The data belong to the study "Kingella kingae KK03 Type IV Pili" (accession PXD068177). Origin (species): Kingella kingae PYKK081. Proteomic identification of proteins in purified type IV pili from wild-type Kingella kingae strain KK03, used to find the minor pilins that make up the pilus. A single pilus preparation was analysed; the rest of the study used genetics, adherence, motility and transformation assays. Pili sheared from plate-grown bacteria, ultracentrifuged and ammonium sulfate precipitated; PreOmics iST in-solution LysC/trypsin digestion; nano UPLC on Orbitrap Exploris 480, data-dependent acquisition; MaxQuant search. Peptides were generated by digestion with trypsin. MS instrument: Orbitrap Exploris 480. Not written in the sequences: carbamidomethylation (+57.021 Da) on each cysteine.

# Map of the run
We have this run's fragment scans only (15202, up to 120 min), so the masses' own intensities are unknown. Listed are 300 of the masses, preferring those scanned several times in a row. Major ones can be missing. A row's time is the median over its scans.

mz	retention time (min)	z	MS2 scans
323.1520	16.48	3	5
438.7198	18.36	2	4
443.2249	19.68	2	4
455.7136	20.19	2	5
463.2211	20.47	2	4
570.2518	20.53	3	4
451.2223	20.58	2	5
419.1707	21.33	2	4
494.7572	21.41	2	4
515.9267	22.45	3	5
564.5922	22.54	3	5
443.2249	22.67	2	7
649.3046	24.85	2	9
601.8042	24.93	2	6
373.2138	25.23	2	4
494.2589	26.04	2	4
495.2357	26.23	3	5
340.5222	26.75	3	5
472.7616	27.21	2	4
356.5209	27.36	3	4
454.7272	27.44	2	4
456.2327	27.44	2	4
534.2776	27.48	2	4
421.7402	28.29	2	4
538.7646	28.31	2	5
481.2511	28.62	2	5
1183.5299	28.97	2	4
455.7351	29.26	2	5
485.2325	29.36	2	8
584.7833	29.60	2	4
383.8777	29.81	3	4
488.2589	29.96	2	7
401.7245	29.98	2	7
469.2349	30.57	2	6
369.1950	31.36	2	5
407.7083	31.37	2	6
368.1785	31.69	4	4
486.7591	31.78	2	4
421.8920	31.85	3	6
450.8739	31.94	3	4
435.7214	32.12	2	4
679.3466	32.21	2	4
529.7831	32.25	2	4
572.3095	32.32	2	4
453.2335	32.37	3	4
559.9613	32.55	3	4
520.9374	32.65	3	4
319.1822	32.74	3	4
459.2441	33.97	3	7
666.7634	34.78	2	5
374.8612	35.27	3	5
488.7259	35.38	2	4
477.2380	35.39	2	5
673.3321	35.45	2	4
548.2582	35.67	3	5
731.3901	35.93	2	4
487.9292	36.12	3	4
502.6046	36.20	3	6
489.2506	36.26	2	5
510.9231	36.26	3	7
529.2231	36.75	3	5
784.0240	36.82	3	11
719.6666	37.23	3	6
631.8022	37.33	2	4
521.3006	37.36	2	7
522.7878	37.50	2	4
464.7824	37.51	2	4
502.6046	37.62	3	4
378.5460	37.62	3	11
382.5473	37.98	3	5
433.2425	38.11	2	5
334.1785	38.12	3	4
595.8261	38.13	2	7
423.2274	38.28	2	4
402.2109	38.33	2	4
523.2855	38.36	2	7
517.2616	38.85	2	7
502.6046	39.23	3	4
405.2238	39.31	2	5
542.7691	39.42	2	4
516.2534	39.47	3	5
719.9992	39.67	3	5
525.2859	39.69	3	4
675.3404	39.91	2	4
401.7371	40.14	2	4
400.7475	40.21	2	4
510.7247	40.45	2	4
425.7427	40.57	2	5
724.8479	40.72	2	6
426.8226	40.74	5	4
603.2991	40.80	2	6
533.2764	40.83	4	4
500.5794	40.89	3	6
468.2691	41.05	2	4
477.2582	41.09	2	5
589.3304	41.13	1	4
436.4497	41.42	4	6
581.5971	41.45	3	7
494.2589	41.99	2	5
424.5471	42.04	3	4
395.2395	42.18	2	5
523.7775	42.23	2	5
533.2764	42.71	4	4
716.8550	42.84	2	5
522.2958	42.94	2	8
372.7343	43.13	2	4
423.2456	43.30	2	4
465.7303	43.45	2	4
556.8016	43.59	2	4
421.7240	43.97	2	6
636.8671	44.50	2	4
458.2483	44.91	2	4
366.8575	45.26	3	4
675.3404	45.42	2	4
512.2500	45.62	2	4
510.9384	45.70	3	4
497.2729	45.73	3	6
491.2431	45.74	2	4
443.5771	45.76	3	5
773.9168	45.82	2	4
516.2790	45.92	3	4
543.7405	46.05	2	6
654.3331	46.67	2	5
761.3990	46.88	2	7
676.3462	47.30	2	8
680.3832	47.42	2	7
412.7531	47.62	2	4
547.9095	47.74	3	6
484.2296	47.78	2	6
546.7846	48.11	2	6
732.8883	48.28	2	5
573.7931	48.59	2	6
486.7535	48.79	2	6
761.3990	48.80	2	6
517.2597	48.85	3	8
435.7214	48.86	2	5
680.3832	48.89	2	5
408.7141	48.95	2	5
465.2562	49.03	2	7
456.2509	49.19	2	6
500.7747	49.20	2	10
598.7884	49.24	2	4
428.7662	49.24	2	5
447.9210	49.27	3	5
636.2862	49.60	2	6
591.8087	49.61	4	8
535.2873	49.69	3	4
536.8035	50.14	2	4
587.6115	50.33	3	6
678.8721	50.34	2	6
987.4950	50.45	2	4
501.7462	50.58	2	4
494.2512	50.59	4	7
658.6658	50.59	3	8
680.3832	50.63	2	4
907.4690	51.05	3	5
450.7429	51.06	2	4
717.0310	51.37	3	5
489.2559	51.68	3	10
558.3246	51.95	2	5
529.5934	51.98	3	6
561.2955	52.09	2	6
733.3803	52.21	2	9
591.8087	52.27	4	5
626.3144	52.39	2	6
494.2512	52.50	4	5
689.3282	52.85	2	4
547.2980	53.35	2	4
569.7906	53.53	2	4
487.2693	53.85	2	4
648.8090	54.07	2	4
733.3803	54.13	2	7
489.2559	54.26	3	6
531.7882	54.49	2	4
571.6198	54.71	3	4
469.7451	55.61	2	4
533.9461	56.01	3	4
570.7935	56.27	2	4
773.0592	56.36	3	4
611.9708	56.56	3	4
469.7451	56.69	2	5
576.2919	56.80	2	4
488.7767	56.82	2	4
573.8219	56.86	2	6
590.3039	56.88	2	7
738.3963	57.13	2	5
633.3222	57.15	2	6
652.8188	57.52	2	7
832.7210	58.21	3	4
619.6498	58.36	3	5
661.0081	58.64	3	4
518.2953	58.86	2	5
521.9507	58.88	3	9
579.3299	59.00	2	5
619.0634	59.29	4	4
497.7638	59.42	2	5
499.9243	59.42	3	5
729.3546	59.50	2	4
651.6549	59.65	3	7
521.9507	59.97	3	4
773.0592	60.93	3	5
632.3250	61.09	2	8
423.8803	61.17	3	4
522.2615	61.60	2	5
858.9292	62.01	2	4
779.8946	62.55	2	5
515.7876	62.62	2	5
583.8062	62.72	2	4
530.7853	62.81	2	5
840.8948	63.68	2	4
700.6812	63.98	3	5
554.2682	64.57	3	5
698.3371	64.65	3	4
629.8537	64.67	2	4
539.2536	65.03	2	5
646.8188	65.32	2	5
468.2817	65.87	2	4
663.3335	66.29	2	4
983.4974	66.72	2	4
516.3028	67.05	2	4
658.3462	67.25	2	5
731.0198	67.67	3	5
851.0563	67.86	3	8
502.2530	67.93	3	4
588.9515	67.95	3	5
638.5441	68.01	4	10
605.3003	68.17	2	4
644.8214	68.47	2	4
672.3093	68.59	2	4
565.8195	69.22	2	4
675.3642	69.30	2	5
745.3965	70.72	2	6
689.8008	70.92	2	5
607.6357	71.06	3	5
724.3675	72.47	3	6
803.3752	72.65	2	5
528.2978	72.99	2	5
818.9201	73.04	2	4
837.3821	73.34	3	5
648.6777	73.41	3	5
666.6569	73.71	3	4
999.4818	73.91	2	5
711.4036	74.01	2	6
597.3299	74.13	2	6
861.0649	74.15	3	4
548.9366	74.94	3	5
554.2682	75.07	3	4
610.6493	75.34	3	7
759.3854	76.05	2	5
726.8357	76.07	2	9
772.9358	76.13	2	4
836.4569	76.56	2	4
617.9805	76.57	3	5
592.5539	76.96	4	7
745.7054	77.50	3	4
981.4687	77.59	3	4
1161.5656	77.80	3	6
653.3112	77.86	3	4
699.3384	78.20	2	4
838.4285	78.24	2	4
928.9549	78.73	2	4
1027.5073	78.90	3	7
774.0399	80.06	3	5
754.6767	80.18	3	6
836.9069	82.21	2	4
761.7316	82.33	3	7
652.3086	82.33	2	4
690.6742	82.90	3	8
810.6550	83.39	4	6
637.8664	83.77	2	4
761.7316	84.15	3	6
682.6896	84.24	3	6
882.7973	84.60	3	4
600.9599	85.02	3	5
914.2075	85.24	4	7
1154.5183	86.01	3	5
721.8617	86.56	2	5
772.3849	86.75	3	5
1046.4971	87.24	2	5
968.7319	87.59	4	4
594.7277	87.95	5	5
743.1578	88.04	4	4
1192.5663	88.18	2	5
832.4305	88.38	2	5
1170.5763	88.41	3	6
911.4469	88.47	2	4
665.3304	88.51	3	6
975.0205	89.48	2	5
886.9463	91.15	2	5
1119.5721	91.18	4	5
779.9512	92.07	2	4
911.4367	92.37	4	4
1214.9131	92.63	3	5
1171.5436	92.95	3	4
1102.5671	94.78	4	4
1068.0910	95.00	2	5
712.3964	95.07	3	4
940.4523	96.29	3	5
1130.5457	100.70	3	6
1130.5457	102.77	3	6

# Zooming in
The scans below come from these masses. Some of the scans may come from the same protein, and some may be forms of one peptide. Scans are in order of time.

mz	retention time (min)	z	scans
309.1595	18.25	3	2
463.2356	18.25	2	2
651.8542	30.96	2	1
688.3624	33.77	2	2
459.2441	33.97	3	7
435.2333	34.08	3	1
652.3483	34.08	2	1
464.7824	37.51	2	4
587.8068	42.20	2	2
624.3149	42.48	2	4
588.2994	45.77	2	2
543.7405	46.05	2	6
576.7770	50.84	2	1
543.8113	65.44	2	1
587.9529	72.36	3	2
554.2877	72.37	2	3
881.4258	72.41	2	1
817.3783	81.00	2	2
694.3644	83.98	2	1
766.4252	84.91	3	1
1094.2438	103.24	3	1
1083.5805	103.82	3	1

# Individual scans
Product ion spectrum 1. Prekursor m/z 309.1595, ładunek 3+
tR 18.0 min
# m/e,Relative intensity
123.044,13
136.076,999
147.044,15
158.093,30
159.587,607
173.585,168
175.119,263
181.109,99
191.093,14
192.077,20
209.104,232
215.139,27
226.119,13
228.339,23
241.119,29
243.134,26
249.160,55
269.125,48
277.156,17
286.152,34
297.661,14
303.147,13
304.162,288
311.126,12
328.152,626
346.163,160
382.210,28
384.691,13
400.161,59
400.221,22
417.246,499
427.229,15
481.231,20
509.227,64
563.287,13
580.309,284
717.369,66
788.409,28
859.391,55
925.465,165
Peak assignments:
| m/z | ion |
|---|---|
| 175.119 | y1 +R |
| 304.162 | y2 +E |
| 417.246 | y3 +L |
| 580.309 | y4 +Y |
| 717.369 | y5 +H |
| 788.409 | y6 +A |
| 209.104 | b2 +HA |
| 346.163 | b3 +H |
| 173.585 | b3 2+ |
| 509.227 | b4 +Y |
| 158.093 | y1-NH3 |
| 286.152 | y2-H2O |
| 400.221 | y3-NH3 |
| 563.287 | y4-NH3 |
| 191.093 | b2-H2O |
| 328.152 | b3-H2O |
| 181.109 | a2 |
| 481.231 | a4 |
| 925.465 | prec |
| 215.139 | int LE-CO |
| 243.134 | int LE |
| 249.160 | int YL-CO |
| 277.156 | int YL |
| 136.076 | imm Y |
Putative peptide: HAHYLER
Confidence: 99%
Source protein: Cytolysin RtxA (rtxA, A1YKW7)

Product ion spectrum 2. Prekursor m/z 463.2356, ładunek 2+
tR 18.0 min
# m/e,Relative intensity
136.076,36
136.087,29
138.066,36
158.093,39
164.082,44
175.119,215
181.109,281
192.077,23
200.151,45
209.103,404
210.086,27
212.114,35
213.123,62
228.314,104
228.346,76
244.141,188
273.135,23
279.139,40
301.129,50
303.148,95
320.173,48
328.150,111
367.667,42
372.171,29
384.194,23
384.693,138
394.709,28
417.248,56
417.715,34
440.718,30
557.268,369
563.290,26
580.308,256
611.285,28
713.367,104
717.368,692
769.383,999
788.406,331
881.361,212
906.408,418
Same neutral mass as scan 1, in a different charge state and at about the same time. Recurring here: scan 1's b2, y1, y3, y4, y5 and y6.
Peak assignments:
| m/z | ion |
|---|---|
| 175.119 | y1 +R |
| 417.248 | y3 +LE |
| 580.308 | y4 +Y |
| 717.368 | y5 +H |
| 788.406 | y6 +A |
| 394.709 | y6 2+ |
| 209.103 | b2 +HA |
| 158.093 | y1-NH3 |
| 328.150 | b3-H2O |
| 181.109 | a2 |
| 273.135 | int HY-CO |
| 301.129 | int HY |
| 136.076 | imm Y |
Putative peptide: HAHYLER
Confidence: 99%
Source protein: Cytolysin RtxA (rtxA, A1YKW7)

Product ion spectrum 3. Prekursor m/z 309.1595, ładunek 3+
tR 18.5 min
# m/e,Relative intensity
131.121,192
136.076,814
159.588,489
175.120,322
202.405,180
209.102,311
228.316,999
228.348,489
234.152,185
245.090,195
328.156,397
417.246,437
The same precursor as scan 1. The peaks in common include that scan's b2, y1 and y3.
Peak assignments:
| m/z | ion |
|---|---|
| 175.120 | y1 +R |
| 417.246 | y3 +LE |
| 209.102 | b2 +HA |
| 328.156 | b3-H2O |
| 136.076 | imm Y |
Putative peptide: HAHYLER
Confidence: 90%
Source protein: Cytolysin RtxA (rtxA, A1YKW7)

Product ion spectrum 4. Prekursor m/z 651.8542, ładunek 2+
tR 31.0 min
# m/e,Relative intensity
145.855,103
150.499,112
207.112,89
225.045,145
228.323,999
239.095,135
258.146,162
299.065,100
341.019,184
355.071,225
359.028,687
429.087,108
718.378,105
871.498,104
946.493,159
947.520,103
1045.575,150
Peak assignments:
| m/z | ion |
|---|---|
| 718.378 | y7 |
| 946.493 | y9 +DI |
| 1045.575 | y10 +V |
| 258.146 | b3 +TGV |
Putative peptide: TGVVDISNANGKK
Confidence: 90%
Source protein: Cytolysin RtxA (rtxA, A1YKW7)

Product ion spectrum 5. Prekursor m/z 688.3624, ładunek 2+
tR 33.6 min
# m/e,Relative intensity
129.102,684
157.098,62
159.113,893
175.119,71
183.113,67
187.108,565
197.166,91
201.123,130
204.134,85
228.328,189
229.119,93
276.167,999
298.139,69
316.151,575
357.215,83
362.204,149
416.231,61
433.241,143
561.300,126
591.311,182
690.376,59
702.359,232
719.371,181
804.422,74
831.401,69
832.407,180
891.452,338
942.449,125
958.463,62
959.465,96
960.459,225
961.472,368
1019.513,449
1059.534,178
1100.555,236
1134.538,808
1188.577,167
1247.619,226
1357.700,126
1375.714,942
Peak assignments:
| m/z | ion |
|---|---|
| 175.119 | y1 +R |
| 276.167 | y2 +T |
| 591.311 | y5 +TVD |
| 690.376 | y6 +V |
| 804.422 | y7 +N |
| 891.452 | y8 +S |
| 1019.513 | y10 +GA |
| 1134.538 | y11 +D |
| 1247.619 | y12 +L |
| 357.215 | b3 +KLD |
| 1100.555 | b11 |
| 1375.714 | prec |
| 298.139 | int TVD-H2O |
| 316.151 | int TVD |
Putative peptide: KLDGASNVTVDTR
Confidence: 99%
Source protein: Cytolysin RtxA (rtxA, A1YKW7)

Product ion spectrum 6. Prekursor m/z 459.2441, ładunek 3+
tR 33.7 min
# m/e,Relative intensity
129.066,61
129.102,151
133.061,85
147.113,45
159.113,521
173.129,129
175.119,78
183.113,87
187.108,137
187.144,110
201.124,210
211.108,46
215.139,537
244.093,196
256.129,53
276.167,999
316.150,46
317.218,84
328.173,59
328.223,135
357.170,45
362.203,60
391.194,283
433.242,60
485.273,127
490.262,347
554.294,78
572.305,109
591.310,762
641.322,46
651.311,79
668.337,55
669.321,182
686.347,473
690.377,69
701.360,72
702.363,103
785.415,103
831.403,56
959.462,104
The same neutral mass as scan 5, at another charge and at about the same time. The peaks in common include scan 5's y1, y2, y5 and y6.
Peak assignments:
| m/z | ion |
|---|---|
| 175.119 | y1 +R |
| 276.167 | y2 +T |
| 391.194 | y3 +D |
| 490.262 | y4 +V |
| 591.310 | y5 +T |
| 690.377 | y6 +V |
| 485.273 | b5 |
| 572.305 | b6 +S |
| 686.347 | b7 +N |
| 785.415 | b8 +V |
| 554.294 | b6-H2O |
| 668.337 | b7-H2O |
| 669.321 | b7-NH3 |
| 129.066 | int GA |
| 173.129 | int VT-CO |
| 183.113 | int VT-H2O |
| 201.124 | int VT |
| 244.093 | int DGA |
| 316.150 | int TVD |
Putative peptide: KLDGASNVTVDTR
Confidence: 99%
Source protein: Cytolysin RtxA (rtxA, A1YKW7)

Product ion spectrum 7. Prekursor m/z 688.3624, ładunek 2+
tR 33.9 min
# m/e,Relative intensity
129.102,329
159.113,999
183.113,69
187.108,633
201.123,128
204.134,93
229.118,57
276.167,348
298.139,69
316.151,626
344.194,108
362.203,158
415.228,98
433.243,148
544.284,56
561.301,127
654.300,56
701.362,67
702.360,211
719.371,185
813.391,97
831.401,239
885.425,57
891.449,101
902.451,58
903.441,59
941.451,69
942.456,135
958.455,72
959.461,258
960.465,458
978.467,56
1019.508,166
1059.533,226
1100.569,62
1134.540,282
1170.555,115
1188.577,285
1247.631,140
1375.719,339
Same precursor as scan 5 and at about the same time. Recurring here: scan 5's b11, y2, y8, y10, y11 and y12.
Peak assignments:
| m/z | ion |
|---|---|
| 276.167 | y2 +TR |
| 891.449 | y8 |
| 1019.508 | y10 +GA |
| 1134.540 | y11 +D |
| 1247.631 | y12 +L |
| 1100.569 | b11 |
| 1375.719 | prec |
Putative peptide: KLDGASNVTVDTR
Confidence: 90%
Source protein: Cytolysin RtxA (rtxA, A1YKW7)

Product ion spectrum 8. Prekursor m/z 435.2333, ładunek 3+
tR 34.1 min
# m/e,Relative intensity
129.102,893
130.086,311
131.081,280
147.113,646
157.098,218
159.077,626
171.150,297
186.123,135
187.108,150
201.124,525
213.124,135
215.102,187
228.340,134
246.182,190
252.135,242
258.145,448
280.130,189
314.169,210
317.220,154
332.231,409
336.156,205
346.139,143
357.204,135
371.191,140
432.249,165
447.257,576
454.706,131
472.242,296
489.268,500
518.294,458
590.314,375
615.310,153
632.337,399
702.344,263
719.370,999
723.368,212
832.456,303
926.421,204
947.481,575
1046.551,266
Compared with scan 4, the neutral mass is about 0.98 Da heavier. The peaks in common include scan 4's b3. Shifted by that mass: that scan's y7 to 719.370, y9 to 947.481, y10 to 1046.551.
Peak assignments:
| m/z | ion |
|---|---|
| 147.113 | y1 +K |
| 332.231 | y3 +GK |
| 447.257 | y4 +N(deam) |
| 518.294 | y5 +A |
| 632.337 | y6 +N |
| 719.370 | y7 +S |
| 832.456 | y8 +I |
| 947.481 | y9 +D |
| 1046.551 | y10 +V |
| 159.077 | b2 +TG |
| 258.145 | b3 +V |
| 472.242 | b5 +VD |
| 129.102 | y1-H2O |
| 130.086 | y1-NH3 |
| 615.310 | y6-NH3 |
| 702.344 | y7-NH3 |
| 131.081 | a2 |
| 157.098 | int GV |
| 186.123 | int GK |
| 187.108 | int VD-CO |
| 201.124 | int IS |
| 215.102 | int VD |
| 314.169 | int VVD |
| 371.191 | int GVVD |
Putative peptide: TGVVDISNAN(deam)GKK
Confidence: 99%
Source protein: Cytolysin RtxA (rtxA, A1YKW7)

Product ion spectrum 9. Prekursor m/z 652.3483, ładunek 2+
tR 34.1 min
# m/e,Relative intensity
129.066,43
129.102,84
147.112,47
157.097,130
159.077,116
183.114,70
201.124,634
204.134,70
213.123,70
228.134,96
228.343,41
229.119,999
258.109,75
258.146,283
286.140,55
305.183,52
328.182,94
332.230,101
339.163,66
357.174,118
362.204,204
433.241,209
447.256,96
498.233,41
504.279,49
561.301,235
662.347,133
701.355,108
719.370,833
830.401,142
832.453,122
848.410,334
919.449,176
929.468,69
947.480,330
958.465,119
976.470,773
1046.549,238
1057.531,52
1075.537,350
Same neutral mass as scan 8, in a different charge state and at about the same time. Shared peaks include that scan's b3, y1, y3, y4, y7, y8, y9 and y10.
Peak assignments:
| m/z | ion |
|---|---|
| 147.112 | y1 +K |
| 332.230 | y3 +GK |
| 447.256 | y4 +N(deam) |
| 719.370 | y7 +SNA |
| 832.453 | y8 +I |
| 947.480 | y9 +D |
| 1046.549 | y10 +V |
| 159.077 | b2 +TG |
| 258.146 | b3 +V |
| 129.102 | y1-H2O |
| 701.355 | y7-H2O |
| 929.468 | y9-H2O |
Putative peptide: TGVVDISNAN(deam)GKK
Confidence: 95%
Source protein: Cytolysin RtxA (rtxA, A1YKW7)

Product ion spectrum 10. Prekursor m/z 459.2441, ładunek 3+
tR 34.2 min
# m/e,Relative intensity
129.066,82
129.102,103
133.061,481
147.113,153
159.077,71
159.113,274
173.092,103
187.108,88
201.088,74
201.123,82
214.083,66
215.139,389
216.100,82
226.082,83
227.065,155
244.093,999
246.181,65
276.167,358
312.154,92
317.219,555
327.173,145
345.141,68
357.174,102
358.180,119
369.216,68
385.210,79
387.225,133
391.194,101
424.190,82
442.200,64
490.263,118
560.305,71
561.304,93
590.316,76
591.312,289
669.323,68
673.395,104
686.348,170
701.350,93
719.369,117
The same precursor as scan 6. Recurring here: that scan's b7, y2, y3, y4 and y5.
Peak assignments:
| m/z | ion |
|---|---|
| 276.167 | y2 +TR |
| 391.194 | y3 +D |
| 490.263 | y4 +V |
| 591.312 | y5 +T |
| 686.348 | b7 |
| 669.323 | b7-NH3 |
Putative peptide: KLDGASNVTVDTR
Confidence: 90%
Source protein: Cytolysin RtxA (rtxA, A1YKW7)

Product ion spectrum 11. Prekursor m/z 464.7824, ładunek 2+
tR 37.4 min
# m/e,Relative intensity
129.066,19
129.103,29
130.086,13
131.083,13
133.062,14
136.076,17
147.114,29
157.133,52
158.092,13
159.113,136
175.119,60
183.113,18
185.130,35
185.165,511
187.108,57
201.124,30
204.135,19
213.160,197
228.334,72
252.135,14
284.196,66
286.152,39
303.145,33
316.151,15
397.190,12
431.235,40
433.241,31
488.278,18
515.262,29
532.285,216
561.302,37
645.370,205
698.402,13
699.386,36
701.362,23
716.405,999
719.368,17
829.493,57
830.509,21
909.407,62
Peak assignments:
| m/z | ion |
|---|---|
| 175.119 | y1 +R |
| 431.235 | y3 +QQ |
| 532.285 | y4 +T |
| 645.370 | y5 +I |
| 716.405 | y6 +A |
| 829.493 | y7 +I |
| 213.160 | b2 +VI |
| 284.196 | b3 +A |
| 158.092 | y1-NH3 |
| 286.152 | y2-NH3 |
| 515.262 | y4-NH3 |
| 699.386 | y6-NH3 |
| 185.165 | a2 |
| 157.133 | int IA-CO |
| 185.130 | int IA |
Putative peptide: VIAITQQR
Confidence: 99%
Source protein: Cytolysin RtxA (rtxA, A1YKW7)
Likely also present: SVEVGAEGTGAAGTGK/3 at m/z 464.23, with y1 147.114, b2 187.108, y2 204.135, b3 316.151, y5 433.241, y7 561.302, y9 719.368

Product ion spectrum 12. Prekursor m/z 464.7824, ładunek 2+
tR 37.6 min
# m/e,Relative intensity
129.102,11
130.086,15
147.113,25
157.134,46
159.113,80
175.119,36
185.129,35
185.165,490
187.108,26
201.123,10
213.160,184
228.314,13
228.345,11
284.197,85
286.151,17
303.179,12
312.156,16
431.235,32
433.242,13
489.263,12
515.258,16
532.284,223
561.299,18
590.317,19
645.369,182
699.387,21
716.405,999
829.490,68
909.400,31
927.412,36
Same precursor as scan 11 and at about the same time. Recurring here: scan 11's b2, b3, y1, y3, y4, y5, y6 and y7.
Peak assignments:
| m/z | ion |
|---|---|
| 175.119 | y1 +R |
| 303.179 | y2 +Q |
| 431.235 | y3 +Q |
| 532.284 | y4 +T |
| 645.369 | y5 +I |
| 716.405 | y6 +A |
| 829.490 | y7 +I |
| 213.160 | b2 +VI |
| 284.197 | b3 +A |
| 286.151 | y2-NH3 |
| 515.258 | y4-NH3 |
| 185.165 | a2 |
| 157.134 | int IA-CO |
| 185.129 | int IA |
Putative peptide: VIAITQQR
Confidence: 99%
Source protein: Cytolysin RtxA (rtxA, A1YKW7)

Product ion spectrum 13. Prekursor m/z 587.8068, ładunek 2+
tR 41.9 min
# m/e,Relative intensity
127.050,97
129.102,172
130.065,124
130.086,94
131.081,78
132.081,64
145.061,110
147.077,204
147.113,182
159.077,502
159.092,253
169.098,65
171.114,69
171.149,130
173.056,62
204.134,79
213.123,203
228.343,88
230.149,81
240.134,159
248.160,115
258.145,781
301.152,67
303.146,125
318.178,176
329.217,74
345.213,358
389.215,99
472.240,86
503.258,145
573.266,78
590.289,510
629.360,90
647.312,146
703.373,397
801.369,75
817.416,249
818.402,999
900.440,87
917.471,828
Compared with scan 4, this peptide measures about 128.09 Da lighter. Shared peaks include scan 4's b3. Moved by the same mass: that scan's y7 to 590.289 (y6 here), y9 to 818.402 (y8 here), y10 to 917.471 (y9 here).
Peak assignments:
| m/z | ion |
|---|---|
| 147.113 | y1 +K |
| 204.134 | y2 +G |
| 318.178 | y3 +N |
| 389.215 | y4 +A |
| 503.258 | y5 +N |
| 590.289 | y6 +S |
| 703.373 | y7 +I |
| 818.402 | y8 +D |
| 917.471 | y9 +V |
| 159.077 | b2 +TG |
| 258.145 | b3 +V |
| 472.240 | b5 +VD |
| 129.102 | y1-H2O |
| 130.086 | y1-NH3 |
| 301.152 | y3-NH3 |
| 573.266 | y6-NH3 |
| 801.369 | y8-NH3 |
| 900.440 | y9-NH3 |
| 240.134 | b3-H2O |
| 131.081 | a2 |
| 230.149 | a3 |
Putative peptide: TGVVDISNANGK
Confidence: 99%
Source protein: Cytolysin RtxA (rtxA, A1YKW7)

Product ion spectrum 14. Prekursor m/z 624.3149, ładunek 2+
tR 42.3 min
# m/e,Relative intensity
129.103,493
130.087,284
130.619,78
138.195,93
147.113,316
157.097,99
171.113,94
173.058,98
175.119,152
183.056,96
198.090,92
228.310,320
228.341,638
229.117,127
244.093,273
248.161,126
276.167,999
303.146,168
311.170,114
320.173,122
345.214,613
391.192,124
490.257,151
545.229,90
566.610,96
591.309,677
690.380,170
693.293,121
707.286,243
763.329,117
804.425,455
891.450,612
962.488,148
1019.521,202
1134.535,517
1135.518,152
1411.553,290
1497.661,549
Relative to scan 5, the neutral mass is about 128.10 Da lighter. Shared peaks include that scan's y1, y2, y5, y6, y7, y8, y10 and y11. Shifted by that mass: that scan's b3 to 229.117 (b2 here).
Peak assignments:
| m/z | ion |
|---|---|
| 175.119 | y1 +R |
| 276.167 | y2 +T |
| 391.192 | y3 +D |
| 490.257 | y4 +V |
| 591.309 | y5 +T |
| 690.380 | y6 +V |
| 804.425 | y7 +N |
| 891.450 | y8 +S |
| 962.488 | y9 +A |
| 1019.521 | y10 +G |
| 1134.535 | y11 +D |
| 229.117 | b2 +LD |
| 244.093 | int DGA |
Putative peptide: LDGASNVTVDTR
Confidence: 99%
Source protein: Cytolysin RtxA (rtxA, A1YKW7)

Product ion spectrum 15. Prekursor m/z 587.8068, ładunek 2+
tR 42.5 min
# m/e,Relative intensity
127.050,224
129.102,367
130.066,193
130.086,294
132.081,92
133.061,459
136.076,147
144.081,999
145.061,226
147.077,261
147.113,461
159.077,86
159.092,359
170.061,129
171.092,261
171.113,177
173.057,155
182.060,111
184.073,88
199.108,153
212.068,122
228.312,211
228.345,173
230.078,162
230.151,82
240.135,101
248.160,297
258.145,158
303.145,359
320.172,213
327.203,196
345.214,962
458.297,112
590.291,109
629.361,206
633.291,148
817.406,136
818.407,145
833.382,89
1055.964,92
The same precursor as scan 13. Recurring here: scan 13's b2, b3, y1, y6 and y8.
Peak assignments:
| m/z | ion |
|---|---|
| 147.113 | y1 +K |
| 590.291 | y6 |
| 818.407 | y8 +DI |
| 159.077 | b2 +TG |
| 258.145 | b3 +V |
| 129.102 | y1-H2O |
| 130.086 | y1-NH3 |
| 240.135 | b3-H2O |
| 230.151 | a3 |
Putative peptide: TGVVDISNANGK
Confidence: 90%
Source protein: Cytolysin RtxA (rtxA, A1YKW7)

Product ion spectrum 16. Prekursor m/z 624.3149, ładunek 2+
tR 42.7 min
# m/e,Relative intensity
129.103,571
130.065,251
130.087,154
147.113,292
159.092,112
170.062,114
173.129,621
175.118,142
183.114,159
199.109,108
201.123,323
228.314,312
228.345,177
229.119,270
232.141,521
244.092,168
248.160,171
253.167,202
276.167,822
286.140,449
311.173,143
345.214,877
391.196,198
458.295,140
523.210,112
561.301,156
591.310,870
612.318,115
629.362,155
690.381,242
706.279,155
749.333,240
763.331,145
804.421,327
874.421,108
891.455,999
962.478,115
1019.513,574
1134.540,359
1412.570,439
The same precursor as scan 14 and at about the same time. Recurring here: that scan's y2, y3, y5, y6, y7, y8, y10 and y11.
Peak assignments:
| m/z | ion |
|---|---|
| 175.118 | y1 +R |
| 276.167 | y2 +T |
| 391.196 | y3 +D |
| 591.310 | y5 +TV |
| 690.381 | y6 +V |
| 804.421 | y7 +N |
| 891.455 | y8 +S |
| 1019.513 | y10 +GA |
| 1134.540 | y11 +D |
| 229.119 | b2 +LD |
| 286.140 | b3 +G |
| 874.421 | y8-NH3 |
| 201.123 | a2 |
| 244.092 | int DGA |
Putative peptide: LDGASNVTVDTR
Confidence: 99%
Source protein: Cytolysin RtxA (rtxA, A1YKW7)

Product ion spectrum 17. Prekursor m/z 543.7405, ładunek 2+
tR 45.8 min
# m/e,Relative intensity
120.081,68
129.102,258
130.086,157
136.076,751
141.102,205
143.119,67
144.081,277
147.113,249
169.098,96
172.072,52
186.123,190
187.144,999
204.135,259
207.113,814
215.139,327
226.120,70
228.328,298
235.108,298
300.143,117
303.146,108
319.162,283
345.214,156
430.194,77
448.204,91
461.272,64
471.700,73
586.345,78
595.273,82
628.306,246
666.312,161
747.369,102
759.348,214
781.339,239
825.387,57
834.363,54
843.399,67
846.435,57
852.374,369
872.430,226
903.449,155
Peak assignments:
| m/z | ion |
|---|---|
| 147.113 | y1 +K |
| 204.135 | y2 +G |
| 319.162 | y3 +D |
| 448.204 | y4 +E |
| 595.273 | y5 +F |
| 666.312 | y6 +A |
| 781.339 | y7 +D |
| 852.374 | y8 +A |
| 235.108 | b2 +AY |
| 129.102 | y1-H2O |
| 130.086 | y1-NH3 |
| 186.123 | y2-H2O |
| 430.194 | y4-H2O |
| 834.363 | y8-H2O |
| 207.113 | a2 |
| 120.081 | imm F |
| 136.076 | imm Y |
Putative peptide: AYADAFEDGK
Confidence: 99%
Source protein: Cytolysin RtxA (rtxA, A1YKW7)

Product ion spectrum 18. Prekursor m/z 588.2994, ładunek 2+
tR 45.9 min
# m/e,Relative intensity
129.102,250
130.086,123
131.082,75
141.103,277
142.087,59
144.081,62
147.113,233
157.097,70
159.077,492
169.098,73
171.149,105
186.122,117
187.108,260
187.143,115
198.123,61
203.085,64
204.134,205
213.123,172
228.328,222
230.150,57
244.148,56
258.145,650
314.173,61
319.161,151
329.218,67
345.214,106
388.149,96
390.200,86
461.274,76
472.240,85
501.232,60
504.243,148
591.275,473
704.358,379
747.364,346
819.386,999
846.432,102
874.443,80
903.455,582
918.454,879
Against scan 13, the neutral mass is about 0.99 Da heavier. The peaks in common include that scan's b2, b3, b5, y1 and y2. Moved by the same mass: scan 13's y3 to 319.161, y4 to 390.200, y5 to 504.243, y6 to 591.275, y7 to 704.358.
Peak assignments:
| m/z | ion |
|---|---|
| 147.113 | y1 +K |
| 204.134 | y2 +G |
| 319.161 | y3 +N(deam) |
| 390.200 | y4 +A |
| 504.243 | y5 +N |
| 591.275 | y6 +S |
| 704.358 | y7 +I |
| 819.386 | y8 +D |
| 918.454 | y9 +V |
| 159.077 | b2 +TG |
| 258.145 | b3 +V |
| 472.240 | b5 +VD |
| 129.102 | y1-H2O |
| 130.086 | y1-NH3 |
| 186.122 | y2-H2O |
| 187.108 | y2-NH3 |
| 131.082 | a2 |
| 230.150 | a3 |
| 157.097 | int GV |
| 314.173 | int VVD |
| 388.149 | int SNAN(deam) |
Putative peptide: TGVVDISNAN(deam)GK
Confidence: 99%
Source protein: Cytolysin RtxA (rtxA, A1YKW7)

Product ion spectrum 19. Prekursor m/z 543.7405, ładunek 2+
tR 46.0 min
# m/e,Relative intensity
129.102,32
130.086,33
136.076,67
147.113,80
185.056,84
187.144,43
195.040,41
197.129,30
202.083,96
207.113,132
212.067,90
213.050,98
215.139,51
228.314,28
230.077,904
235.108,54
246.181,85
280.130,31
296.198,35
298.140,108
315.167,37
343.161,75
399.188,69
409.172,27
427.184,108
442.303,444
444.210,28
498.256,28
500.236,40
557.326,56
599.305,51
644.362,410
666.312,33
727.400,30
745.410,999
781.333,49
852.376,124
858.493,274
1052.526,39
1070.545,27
The same precursor as scan 17 and at about the same time. The peaks in common include that scan's b2, y1, y6, y7 and y8.
Peak assignments:
| m/z | ion |
|---|---|
| 147.113 | y1 +K |
| 298.140 | y5 2+ |
| 666.312 | y6 +A |
| 781.333 | y7 +D |
| 852.376 | y8 +A |
| 235.108 | b2 +AY |
| 129.102 | y1-H2O |
| 130.086 | y1-NH3 |
| 207.113 | a2 |
| 136.076 | imm Y |
Putative peptide: AYADAFEDGK
Confidence: 90%
Source protein: Cytolysin RtxA (rtxA, A1YKW7)
Likely also present: DNITSDPVVK/2 at m/z 544.29, with b2 230.077, y2 246.181, b3 343.161, y4 442.303, b4 444.210, y5 557.326, y6 644.362, y7 745.410, y8 858.493

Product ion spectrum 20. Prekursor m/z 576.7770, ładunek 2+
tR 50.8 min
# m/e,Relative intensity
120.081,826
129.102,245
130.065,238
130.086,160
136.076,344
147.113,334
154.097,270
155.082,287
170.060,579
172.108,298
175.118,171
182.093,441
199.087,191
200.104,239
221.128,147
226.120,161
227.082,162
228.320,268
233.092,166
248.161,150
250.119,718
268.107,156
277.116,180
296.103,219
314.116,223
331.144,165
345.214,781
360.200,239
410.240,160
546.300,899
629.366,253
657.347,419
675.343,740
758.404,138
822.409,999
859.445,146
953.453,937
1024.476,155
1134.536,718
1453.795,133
Peak assignments:
| m/z | ion |
|---|---|
| 175.118 | y1 +R |
| 360.200 | y3 +AN |
| 546.300 | y5 +SV |
| 675.343 | y6 +E |
| 822.409 | y7 +F |
| 953.453 | y8 +M |
| 200.104 | b2 +QA |
| 331.144 | b3 +M |
| 182.093 | b2-H2O |
| 314.116 | b3-NH3 |
| 172.108 | a2 |
| 277.116 | int FE |
| 120.081 | imm F |
Putative peptide: QAMFESVANR
Confidence: 99%
Source protein: Cytolysin RtxA (rtxA, A1YKW7)

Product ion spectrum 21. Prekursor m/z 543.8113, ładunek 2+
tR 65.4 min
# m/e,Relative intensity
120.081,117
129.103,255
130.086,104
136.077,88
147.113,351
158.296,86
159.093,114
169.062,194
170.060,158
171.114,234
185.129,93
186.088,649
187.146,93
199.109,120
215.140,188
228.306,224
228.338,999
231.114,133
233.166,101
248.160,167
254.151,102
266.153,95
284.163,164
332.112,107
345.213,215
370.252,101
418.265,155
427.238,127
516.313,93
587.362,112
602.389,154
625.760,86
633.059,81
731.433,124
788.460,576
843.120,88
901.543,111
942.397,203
Peak assignments:
| m/z | ion |
|---|---|
| 147.113 | y1 +K |
| 248.160 | y2 +T |
| 418.265 | y4 +GI |
| 602.389 | y6 +LA |
| 731.433 | y7 +E |
| 788.460 | y8 +G |
| 901.543 | y9 +I |
| 186.088 | b2 +AN |
| 129.103 | y1-H2O |
| 130.086 | y1-NH3 |
| 169.062 | b2-NH3 |
Putative peptide: ANIGELAGITK
Confidence: 99%
Source protein: Cytolysin RtxA (rtxA, A1YKW7)

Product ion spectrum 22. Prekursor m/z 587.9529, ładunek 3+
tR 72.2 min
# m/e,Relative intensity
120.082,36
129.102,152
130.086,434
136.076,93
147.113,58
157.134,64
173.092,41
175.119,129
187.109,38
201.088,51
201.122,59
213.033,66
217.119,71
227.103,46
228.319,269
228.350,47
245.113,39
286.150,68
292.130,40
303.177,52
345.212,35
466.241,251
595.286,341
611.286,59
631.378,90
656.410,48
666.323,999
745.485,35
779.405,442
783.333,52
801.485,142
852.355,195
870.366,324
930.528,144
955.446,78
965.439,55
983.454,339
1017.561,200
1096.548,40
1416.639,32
Peak assignments:
| m/z | ion |
|---|---|
| 175.119 | y1 +R |
| 303.177 | y2 +Q |
| 466.241 | y3 +Y |
| 595.286 | y4 +E |
| 666.323 | y5 +A |
| 779.405 | y6 +L |
| 611.286 | b5 |
| 783.333 | b7 +GD |
| 870.366 | b8 +S |
| 983.454 | b9 +L |
| 1096.548 | b10 +L |
| 286.150 | y2-NH3 |
| 852.355 | b8-H2O |
| 965.439 | b9-H2O |
| 173.092 | int AE-CO |
| 201.088 | int AE |
| 201.122 | int SL |
| 292.130 | int YQ |
| 120.082 | imm F |
| 136.076 | imm Y |
Putative peptide: KFGYDGDSLLAEYQR
Confidence: 99%
Source protein: Cytolysin RtxA (rtxA, A1YKW7)

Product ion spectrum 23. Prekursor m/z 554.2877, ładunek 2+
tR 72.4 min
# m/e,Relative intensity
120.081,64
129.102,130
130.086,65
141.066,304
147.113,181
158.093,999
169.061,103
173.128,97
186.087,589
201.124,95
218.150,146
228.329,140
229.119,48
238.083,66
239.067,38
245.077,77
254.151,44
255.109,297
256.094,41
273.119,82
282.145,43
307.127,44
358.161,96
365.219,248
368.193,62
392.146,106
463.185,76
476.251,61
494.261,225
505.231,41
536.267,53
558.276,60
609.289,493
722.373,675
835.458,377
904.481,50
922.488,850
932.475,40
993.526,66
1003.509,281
Peak assignments:
| m/z | ion |
|---|---|
| 147.113 | y1 +K |
| 218.150 | y2 +A |
| 365.219 | y3 +F |
| 494.261 | y4 +E |
| 609.289 | y5 +D |
| 722.373 | y6 +I |
| 835.458 | y7 +L |
| 922.488 | y8 +S |
| 993.526 | y9 +A |
| 186.087 | b2 +NA |
| 273.119 | b3 +S |
| 129.102 | y1-H2O |
| 130.086 | y1-NH3 |
| 201.124 | y2-NH3 |
| 476.251 | y4-H2O |
| 904.481 | y8-H2O |
| 169.061 | b2-NH3 |
| 255.109 | b3-H2O |
| 256.094 | b3-NH3 |
| 368.193 | b4-H2O |
| 158.093 | a2 |
| 229.119 | int ID |
| 245.077 | int DE |
| 358.161 | int IDE |
| 392.146 | int DEF |
| 463.185 | int DEFA |
| 505.231 | int IDEF |
| 120.081 | imm F |
Putative peptide: NASLIDEFAK
Confidence: 99%
Source protein: Cytolysin RtxA (rtxA, A1YKW7)

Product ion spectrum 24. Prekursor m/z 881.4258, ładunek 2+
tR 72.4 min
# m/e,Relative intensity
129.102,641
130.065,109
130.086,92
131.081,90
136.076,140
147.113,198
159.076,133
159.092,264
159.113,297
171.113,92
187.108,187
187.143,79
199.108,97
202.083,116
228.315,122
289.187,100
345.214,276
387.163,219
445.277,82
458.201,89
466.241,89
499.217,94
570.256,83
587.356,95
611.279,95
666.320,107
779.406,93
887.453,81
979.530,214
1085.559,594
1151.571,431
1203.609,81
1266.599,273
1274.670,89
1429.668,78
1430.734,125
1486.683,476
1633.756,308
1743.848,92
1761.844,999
The same neutral mass as scan 22, in a different charge state and at about the same time. Recurring here: scan 22's b5, y3, y5 and y6.
Peak assignments:
| m/z | ion |
|---|---|
| 466.241 | y3 +YQR |
| 666.320 | y5 +AE |
| 779.406 | y6 +L |
| 979.530 | y8 +SL |
| 1151.571 | y10 +GD |
| 1266.599 | y11 +D |
| 1429.668 | y12 +Y |
| 1486.683 | y13 +G |
| 1633.756 | y14 +F |
| 611.279 | b5 |
| 1761.844 | prec |
| 136.076 | imm Y |
Putative peptide: KFGYDGDSLLAEYQR
Confidence: 99%
Source protein: Cytolysin RtxA (rtxA, A1YKW7)

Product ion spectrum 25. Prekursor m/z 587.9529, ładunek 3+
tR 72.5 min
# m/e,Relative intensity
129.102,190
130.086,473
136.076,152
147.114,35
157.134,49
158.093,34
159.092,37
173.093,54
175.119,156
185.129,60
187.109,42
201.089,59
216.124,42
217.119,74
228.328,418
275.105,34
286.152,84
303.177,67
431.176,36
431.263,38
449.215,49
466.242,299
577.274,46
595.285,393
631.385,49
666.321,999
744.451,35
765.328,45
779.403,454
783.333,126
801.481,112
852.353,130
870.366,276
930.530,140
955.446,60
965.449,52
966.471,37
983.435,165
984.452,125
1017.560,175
Same precursor as scan 22 and at about the same time. The peaks in common include scan 22's b8, b9, y1, y2, y3, y4, y5 and y6.
Peak assignments:
| m/z | ion |
|---|---|
| 175.119 | y1 +R |
| 303.177 | y2 +Q |
| 466.242 | y3 +Y |
| 595.285 | y4 +E |
| 666.321 | y5 +A |
| 779.403 | y6 +L |
| 783.333 | b7 |
| 870.366 | b8 +S |
| 983.435 | b9 +L |
| 158.093 | y1-NH3 |
| 286.152 | y2-NH3 |
| 449.215 | y3-NH3 |
| 577.274 | y4-H2O |
| 765.328 | b7-H2O |
| 852.353 | b8-H2O |
| 965.449 | b9-H2O |
| 955.446 | a9 |
| 157.134 | int LA-CO |
| 173.093 | int AE-CO |
| 185.129 | int LA |
| 201.089 | int AE |
| 136.076 | imm Y |
Putative peptide: KFGYDGDSLLAEYQR
Confidence: 99%
Source protein: Cytolysin RtxA (rtxA, A1YKW7)

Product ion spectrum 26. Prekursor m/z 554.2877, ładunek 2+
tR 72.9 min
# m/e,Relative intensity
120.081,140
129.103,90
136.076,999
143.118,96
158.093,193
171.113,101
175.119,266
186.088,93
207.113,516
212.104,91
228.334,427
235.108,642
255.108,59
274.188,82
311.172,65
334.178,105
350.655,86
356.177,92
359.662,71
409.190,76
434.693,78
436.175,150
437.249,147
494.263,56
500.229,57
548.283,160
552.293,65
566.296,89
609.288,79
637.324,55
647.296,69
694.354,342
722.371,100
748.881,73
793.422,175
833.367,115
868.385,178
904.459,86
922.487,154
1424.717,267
Same precursor as scan 23 and at about the same time. The peaks in common include that scan's b2, y4, y5, y6 and y8.
Peak assignments:
| m/z | ion |
|---|---|
| 494.263 | y4 |
| 609.288 | y5 +D |
| 722.371 | y6 +I |
| 922.487 | y8 +SL |
| 186.088 | b2 +NA |
| 129.103 | y1-H2O |
| 255.108 | b3-H2O |
| 158.093 | a2 |
| 120.081 | imm F |
Putative peptide: NASLIDEFAK
Confidence: 90%
Source protein: Cytolysin RtxA (rtxA, A1YKW7)

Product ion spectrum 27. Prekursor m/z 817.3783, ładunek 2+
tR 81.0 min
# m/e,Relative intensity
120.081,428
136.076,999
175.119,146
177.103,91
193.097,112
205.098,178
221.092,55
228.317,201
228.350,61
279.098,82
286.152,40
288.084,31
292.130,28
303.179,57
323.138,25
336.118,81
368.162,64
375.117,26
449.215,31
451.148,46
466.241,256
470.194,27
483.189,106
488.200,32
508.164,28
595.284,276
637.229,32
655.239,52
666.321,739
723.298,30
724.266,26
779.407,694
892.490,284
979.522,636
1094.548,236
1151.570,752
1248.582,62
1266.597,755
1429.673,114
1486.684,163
Against scan 22, this peptide measures about 128.09 Da lighter. Recurring here: that scan's y1, y2, y3, y4, y5 and y6. Shifted by that mass: scan 22's b5 to 483.189 (b4 here), b7 to 655.239 (b6 here).
Peak assignments:
| m/z | ion |
|---|---|
| 175.119 | y1 +R |
| 303.179 | y2 +Q |
| 466.241 | y3 +Y |
| 595.284 | y4 +E |
| 666.321 | y5 +A |
| 779.407 | y6 +L |
| 892.490 | y7 +L |
| 979.522 | y8 +S |
| 1094.548 | y9 +D |
| 1151.570 | y10 +G |
| 1266.597 | y11 +D |
| 1429.673 | y12 +Y |
| 1486.684 | y13 +G |
| 205.098 | b2 +FG |
| 368.162 | b3 +Y |
| 483.189 | b4 +D |
| 655.239 | b6 +GD |
| 286.152 | y2-NH3 |
| 449.215 | y3-NH3 |
| 1248.582 | y11-H2O |
| 637.229 | b6-H2O |
| 177.103 | a2 |
| 193.097 | int GY-CO |
| 221.092 | int GY |
| 279.098 | int YD |
| 288.084 | int DGD |
| 292.130 | int YQ |
| 336.118 | int GYD |
| 375.117 | int DGDS |
| 451.148 | int YDGD |
| 120.081 | imm F |
| 136.076 | imm Y |
Putative peptide: FGYDGDSLLAEYQR
Confidence: 99%
Source protein: Cytolysin RtxA (rtxA, A1YKW7)

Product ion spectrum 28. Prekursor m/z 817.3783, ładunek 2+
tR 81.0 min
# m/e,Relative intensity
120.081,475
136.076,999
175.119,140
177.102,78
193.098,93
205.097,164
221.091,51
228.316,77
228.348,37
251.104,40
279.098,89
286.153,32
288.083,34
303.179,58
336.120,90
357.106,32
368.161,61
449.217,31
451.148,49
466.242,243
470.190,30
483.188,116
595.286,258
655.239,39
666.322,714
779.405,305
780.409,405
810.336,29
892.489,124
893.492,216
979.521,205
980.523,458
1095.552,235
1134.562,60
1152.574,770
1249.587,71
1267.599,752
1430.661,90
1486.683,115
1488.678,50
The same precursor as scan 27 and at about the same time. The peaks in common include scan 27's y2, y3, y4, y5, y6, y7, y8 and y13.
Peak assignments:
| m/z | ion |
|---|---|
| 175.119 | y1 +R |
| 303.179 | y2 +Q |
| 466.242 | y3 +Y |
| 595.286 | y4 +E |
| 666.322 | y5 +A |
| 779.405 | y6 +L |
| 892.489 | y7 +L |
| 979.521 | y8 +S |
| 1486.683 | y13 |
| 205.097 | b2 +FG |
| 368.161 | b3 +Y |
| 483.188 | b4 +D |
| 655.239 | b6 +GD |
| 286.153 | y2-NH3 |
| 449.217 | y3-NH3 |
| 177.102 | a2 |
| 193.098 | int GY-CO |
| 221.091 | int GY |
| 251.104 | int YD-CO |
| 279.098 | int YD |
| 288.083 | int DGD |
| 336.120 | int GYD |
| 451.148 | int YDGD |
| 120.081 | imm F |
| 136.076 | imm Y |
Putative peptide: FGYDGDSLLAEYQR
Confidence: 99%
Source protein: Cytolysin RtxA (rtxA, A1YKW7)

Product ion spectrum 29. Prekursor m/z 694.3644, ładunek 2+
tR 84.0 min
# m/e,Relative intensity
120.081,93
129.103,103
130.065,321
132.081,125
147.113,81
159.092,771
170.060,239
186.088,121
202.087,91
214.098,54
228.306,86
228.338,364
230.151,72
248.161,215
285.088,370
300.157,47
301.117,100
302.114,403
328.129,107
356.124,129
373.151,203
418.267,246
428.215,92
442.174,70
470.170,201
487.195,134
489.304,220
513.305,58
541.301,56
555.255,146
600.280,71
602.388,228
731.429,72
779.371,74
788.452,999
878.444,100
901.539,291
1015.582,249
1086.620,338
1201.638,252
Relative to scan 21, the neutral mass is about 301.11 Da heavier. Recurring here: scan 21's y1, y2, y4, y6, y7, y8 and y9. Moved by the same mass: scan 21's b2 to 487.195 (b4 here).
Peak assignments:
| m/z | ion |
|---|---|
| 147.113 | y1 +K |
| 248.161 | y2 +T |
| 418.267 | y4 +GI |
| 489.304 | y5 +A |
| 602.388 | y6 +L |
| 731.429 | y7 +E |
| 788.452 | y8 +G |
| 901.539 | y9 +I |
| 1015.582 | y10 +N |
| 1086.620 | y11 +A |
| 1201.638 | y12 +D |
| 302.114 | b2 +WD |
| 373.151 | b3 +A |
| 487.195 | b4 +N |
| 600.280 | b5 +I |
| 129.103 | y1-H2O |
| 230.151 | y2-H2O |
| 470.170 | b4-NH3 |
| 186.088 | int AN |
| 300.157 | int IGE |
| 301.117 | int DAN |
| 159.092 | imm W |
Putative peptide: WDANIGELAGITK
Confidence: 99%
Source protein: Cytolysin RtxA (rtxA, A1YKW7)

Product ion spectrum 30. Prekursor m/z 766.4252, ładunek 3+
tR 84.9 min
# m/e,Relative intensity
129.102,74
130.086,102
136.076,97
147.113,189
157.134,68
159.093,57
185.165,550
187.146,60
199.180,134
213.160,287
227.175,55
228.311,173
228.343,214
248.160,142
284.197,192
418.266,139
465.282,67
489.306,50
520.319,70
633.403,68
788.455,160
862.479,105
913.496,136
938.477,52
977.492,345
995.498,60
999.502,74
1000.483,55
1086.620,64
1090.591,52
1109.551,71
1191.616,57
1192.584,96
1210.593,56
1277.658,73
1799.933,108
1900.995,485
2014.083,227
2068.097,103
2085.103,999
Relative to scan 29, this peptide measures about 909.54 Da heavier. Shared peaks include scan 29's y1, y2, y4, y5, y8 and y11.
Peak assignments:
| m/z | ion |
|---|---|
| 147.113 | y1 +K |
| 248.160 | y2 +T |
| 418.266 | y4 +GI |
| 489.306 | y5 +A |
| 788.455 | y8 +GEL |
| 1086.620 | y11 +ANI |
| 1799.933 | y16 |
| 1900.995 | y17 +T |
| 2014.083 | y18 +I |
| 2085.103 | y19 +A |
| 213.160 | b2 +VI |
| 284.197 | b3 +A |
| 129.102 | y1-H2O |
| 130.086 | y1-NH3 |
| 2068.097 | y19-NH3 |
| 1090.591 | y20-H2O 2+ |
| 185.165 | a2 |
| 159.093 | imm W |
Putative peptide: VIAITQQRWDANIGELAGITK
Confidence: 99%
Source protein: Cytolysin RtxA (rtxA, A1YKW7)

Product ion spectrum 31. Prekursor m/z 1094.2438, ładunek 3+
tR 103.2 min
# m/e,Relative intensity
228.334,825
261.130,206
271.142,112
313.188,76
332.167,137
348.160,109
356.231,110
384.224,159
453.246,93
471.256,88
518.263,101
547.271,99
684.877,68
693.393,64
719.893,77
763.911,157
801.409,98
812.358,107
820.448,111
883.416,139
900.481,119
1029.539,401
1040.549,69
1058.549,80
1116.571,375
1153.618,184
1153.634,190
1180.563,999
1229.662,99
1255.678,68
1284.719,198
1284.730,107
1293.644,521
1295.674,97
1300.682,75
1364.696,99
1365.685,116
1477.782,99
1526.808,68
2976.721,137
Peak assignments:
| m/z | ion |
|---|---|
| 518.263 | y5 |
| 812.358 | y7 +FM(ox) |
| 547.271 | y10 2+ +PLA |
| 1180.563 | y11 +S |
| 1293.644 | y12 +I |
| 1364.696 | y13 +A |
| 1477.782 | y14 +L |
| 271.142 | b4 |
| 384.224 | b5 +L |
| 471.256 | b6 +S |
| 801.409 | b10 |
| 900.481 | b11 +V |
| 1058.549 | b13 +AS |
| 1284.719 | b15 +LI |
| 1029.539 | y10-CH4SO |
| 1116.571 | y11-CH4SO |
| 1300.682 | y13-CH4SO |
| 1295.674 | y26-H2O 2+ |
| 453.246 | b6-H2O |
| 1040.549 | b13-H2O |
| 1153.618 | b14-H2O |
| 356.231 | a5 |
| 313.188 | int AAGL |
| 348.160 | int SIM(ox) |
Putative peptide: AAAGLSTTGAVASLITASIM(ox)LAISPLAFM(ox)NAADK
Confidence: 90%
Source protein: Cytolysin RtxA (rtxA, A1YKW7)

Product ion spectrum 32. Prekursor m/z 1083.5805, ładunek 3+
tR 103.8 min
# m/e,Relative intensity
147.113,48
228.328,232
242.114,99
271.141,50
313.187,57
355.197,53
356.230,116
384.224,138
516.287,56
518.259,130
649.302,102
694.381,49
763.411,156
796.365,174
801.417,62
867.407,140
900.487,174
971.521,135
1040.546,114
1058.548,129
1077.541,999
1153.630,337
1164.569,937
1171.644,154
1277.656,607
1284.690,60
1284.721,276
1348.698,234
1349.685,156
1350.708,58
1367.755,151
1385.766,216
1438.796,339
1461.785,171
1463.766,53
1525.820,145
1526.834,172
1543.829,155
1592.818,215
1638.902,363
Relative to scan 31, this peptide measures about 31.99 Da lighter. Recurring here: scan 31's b4, b5, b10, b11, b13, b15 and y5.
Peak assignments:
| m/z | ion |
|---|---|
| 147.113 | y1 +K |
| 518.259 | y5 |
| 649.302 | y6 +M |
| 796.365 | y7 +F |
| 867.407 | y8 +A |
| 1077.541 | y10 +PL |
| 1164.569 | y11 +S |
| 1277.656 | y12 +I |
| 1348.698 | y13 +A |
| 1461.785 | y14 +L |
| 1592.818 | y15 +M |
| 271.141 | b4 |
| 384.224 | b5 +L |
| 801.417 | b10 |
| 900.487 | b11 +V |
| 971.521 | b12 +A |
| 1058.548 | b13 +S |
| 1171.644 | b14 +L |
| 1284.721 | b15 +I |
| 1385.766 | b16 +T |
| 1543.829 | b18 +AS |
| 1040.546 | b13-H2O |
| 1153.630 | b14-H2O |
| 1367.755 | b16-H2O |
| 1438.796 | b17-H2O |
| 1525.820 | b18-H2O |
| 1638.902 | b19-H2O |
| 356.230 | a5 |
| 313.187 | int AAGL |
| 1526.834 | b18-H2O 13C |
Putative peptide: AAAGLSTTGAVASLITASIMLAISPLAFMNAADK
Confidence: 99%
Source protein: Cytolysin RtxA (rtxA, A1YKW7)

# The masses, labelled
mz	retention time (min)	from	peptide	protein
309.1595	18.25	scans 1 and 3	HAHYLER	rtxA
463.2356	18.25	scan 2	HAHYLER	rtxA
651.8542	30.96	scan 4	TGVVDISNANGKK	rtxA
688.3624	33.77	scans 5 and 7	KLDGASNVTVDTR	rtxA
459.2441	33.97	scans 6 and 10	KLDGASNVTVDTR	rtxA
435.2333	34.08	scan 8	TGVVDISNAN(deam)GKK	rtxA
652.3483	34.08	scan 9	TGVVDISNAN(deam)GKK	rtxA
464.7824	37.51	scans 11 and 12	VIAITQQR	rtxA
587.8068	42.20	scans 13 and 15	TGVVDISNANGK	rtxA
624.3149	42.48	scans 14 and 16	LDGASNVTVDTR	rtxA
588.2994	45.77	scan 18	TGVVDISNAN(deam)GK	rtxA
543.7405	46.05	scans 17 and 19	AYADAFEDGK	rtxA
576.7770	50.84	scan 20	QAMFESVANR	rtxA
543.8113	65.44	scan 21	ANIGELAGITK	rtxA
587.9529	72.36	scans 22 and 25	KFGYDGDSLLAEYQR	rtxA
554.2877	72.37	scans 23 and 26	NASLIDEFAK	rtxA
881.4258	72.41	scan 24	KFGYDGDSLLAEYQR	rtxA
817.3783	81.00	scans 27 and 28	FGYDGDSLLAEYQR	rtxA
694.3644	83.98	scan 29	WDANIGELAGITK	rtxA
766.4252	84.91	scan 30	VIAITQQRWDANIGELAGITK	rtxA
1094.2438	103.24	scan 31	AAAGLSTTGAVASLITASIM(ox)LAISPLAFM(ox)NAADK	rtxA
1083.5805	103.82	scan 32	AAAGLSTTGAVASLITASIMLAISPLAFMNAADK	rtxA

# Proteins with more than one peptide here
- Scans 1, 2, 3, 4, 5, 6, 7, 8, 9, 10, 11, 12, 13, 14, 15, 16, 17, 18, 19, 20, 21, 22, 23, 24, 25, 26, 27, 28, 29, 30, 31 and 32: 15 peptides of Cytolysin RtxA (rtxA, A1YKW7). These scans cover residues 291-324, 327-336, 340-354, 410-419, 445-451, 468-488 and 498-533 of its 956 residues.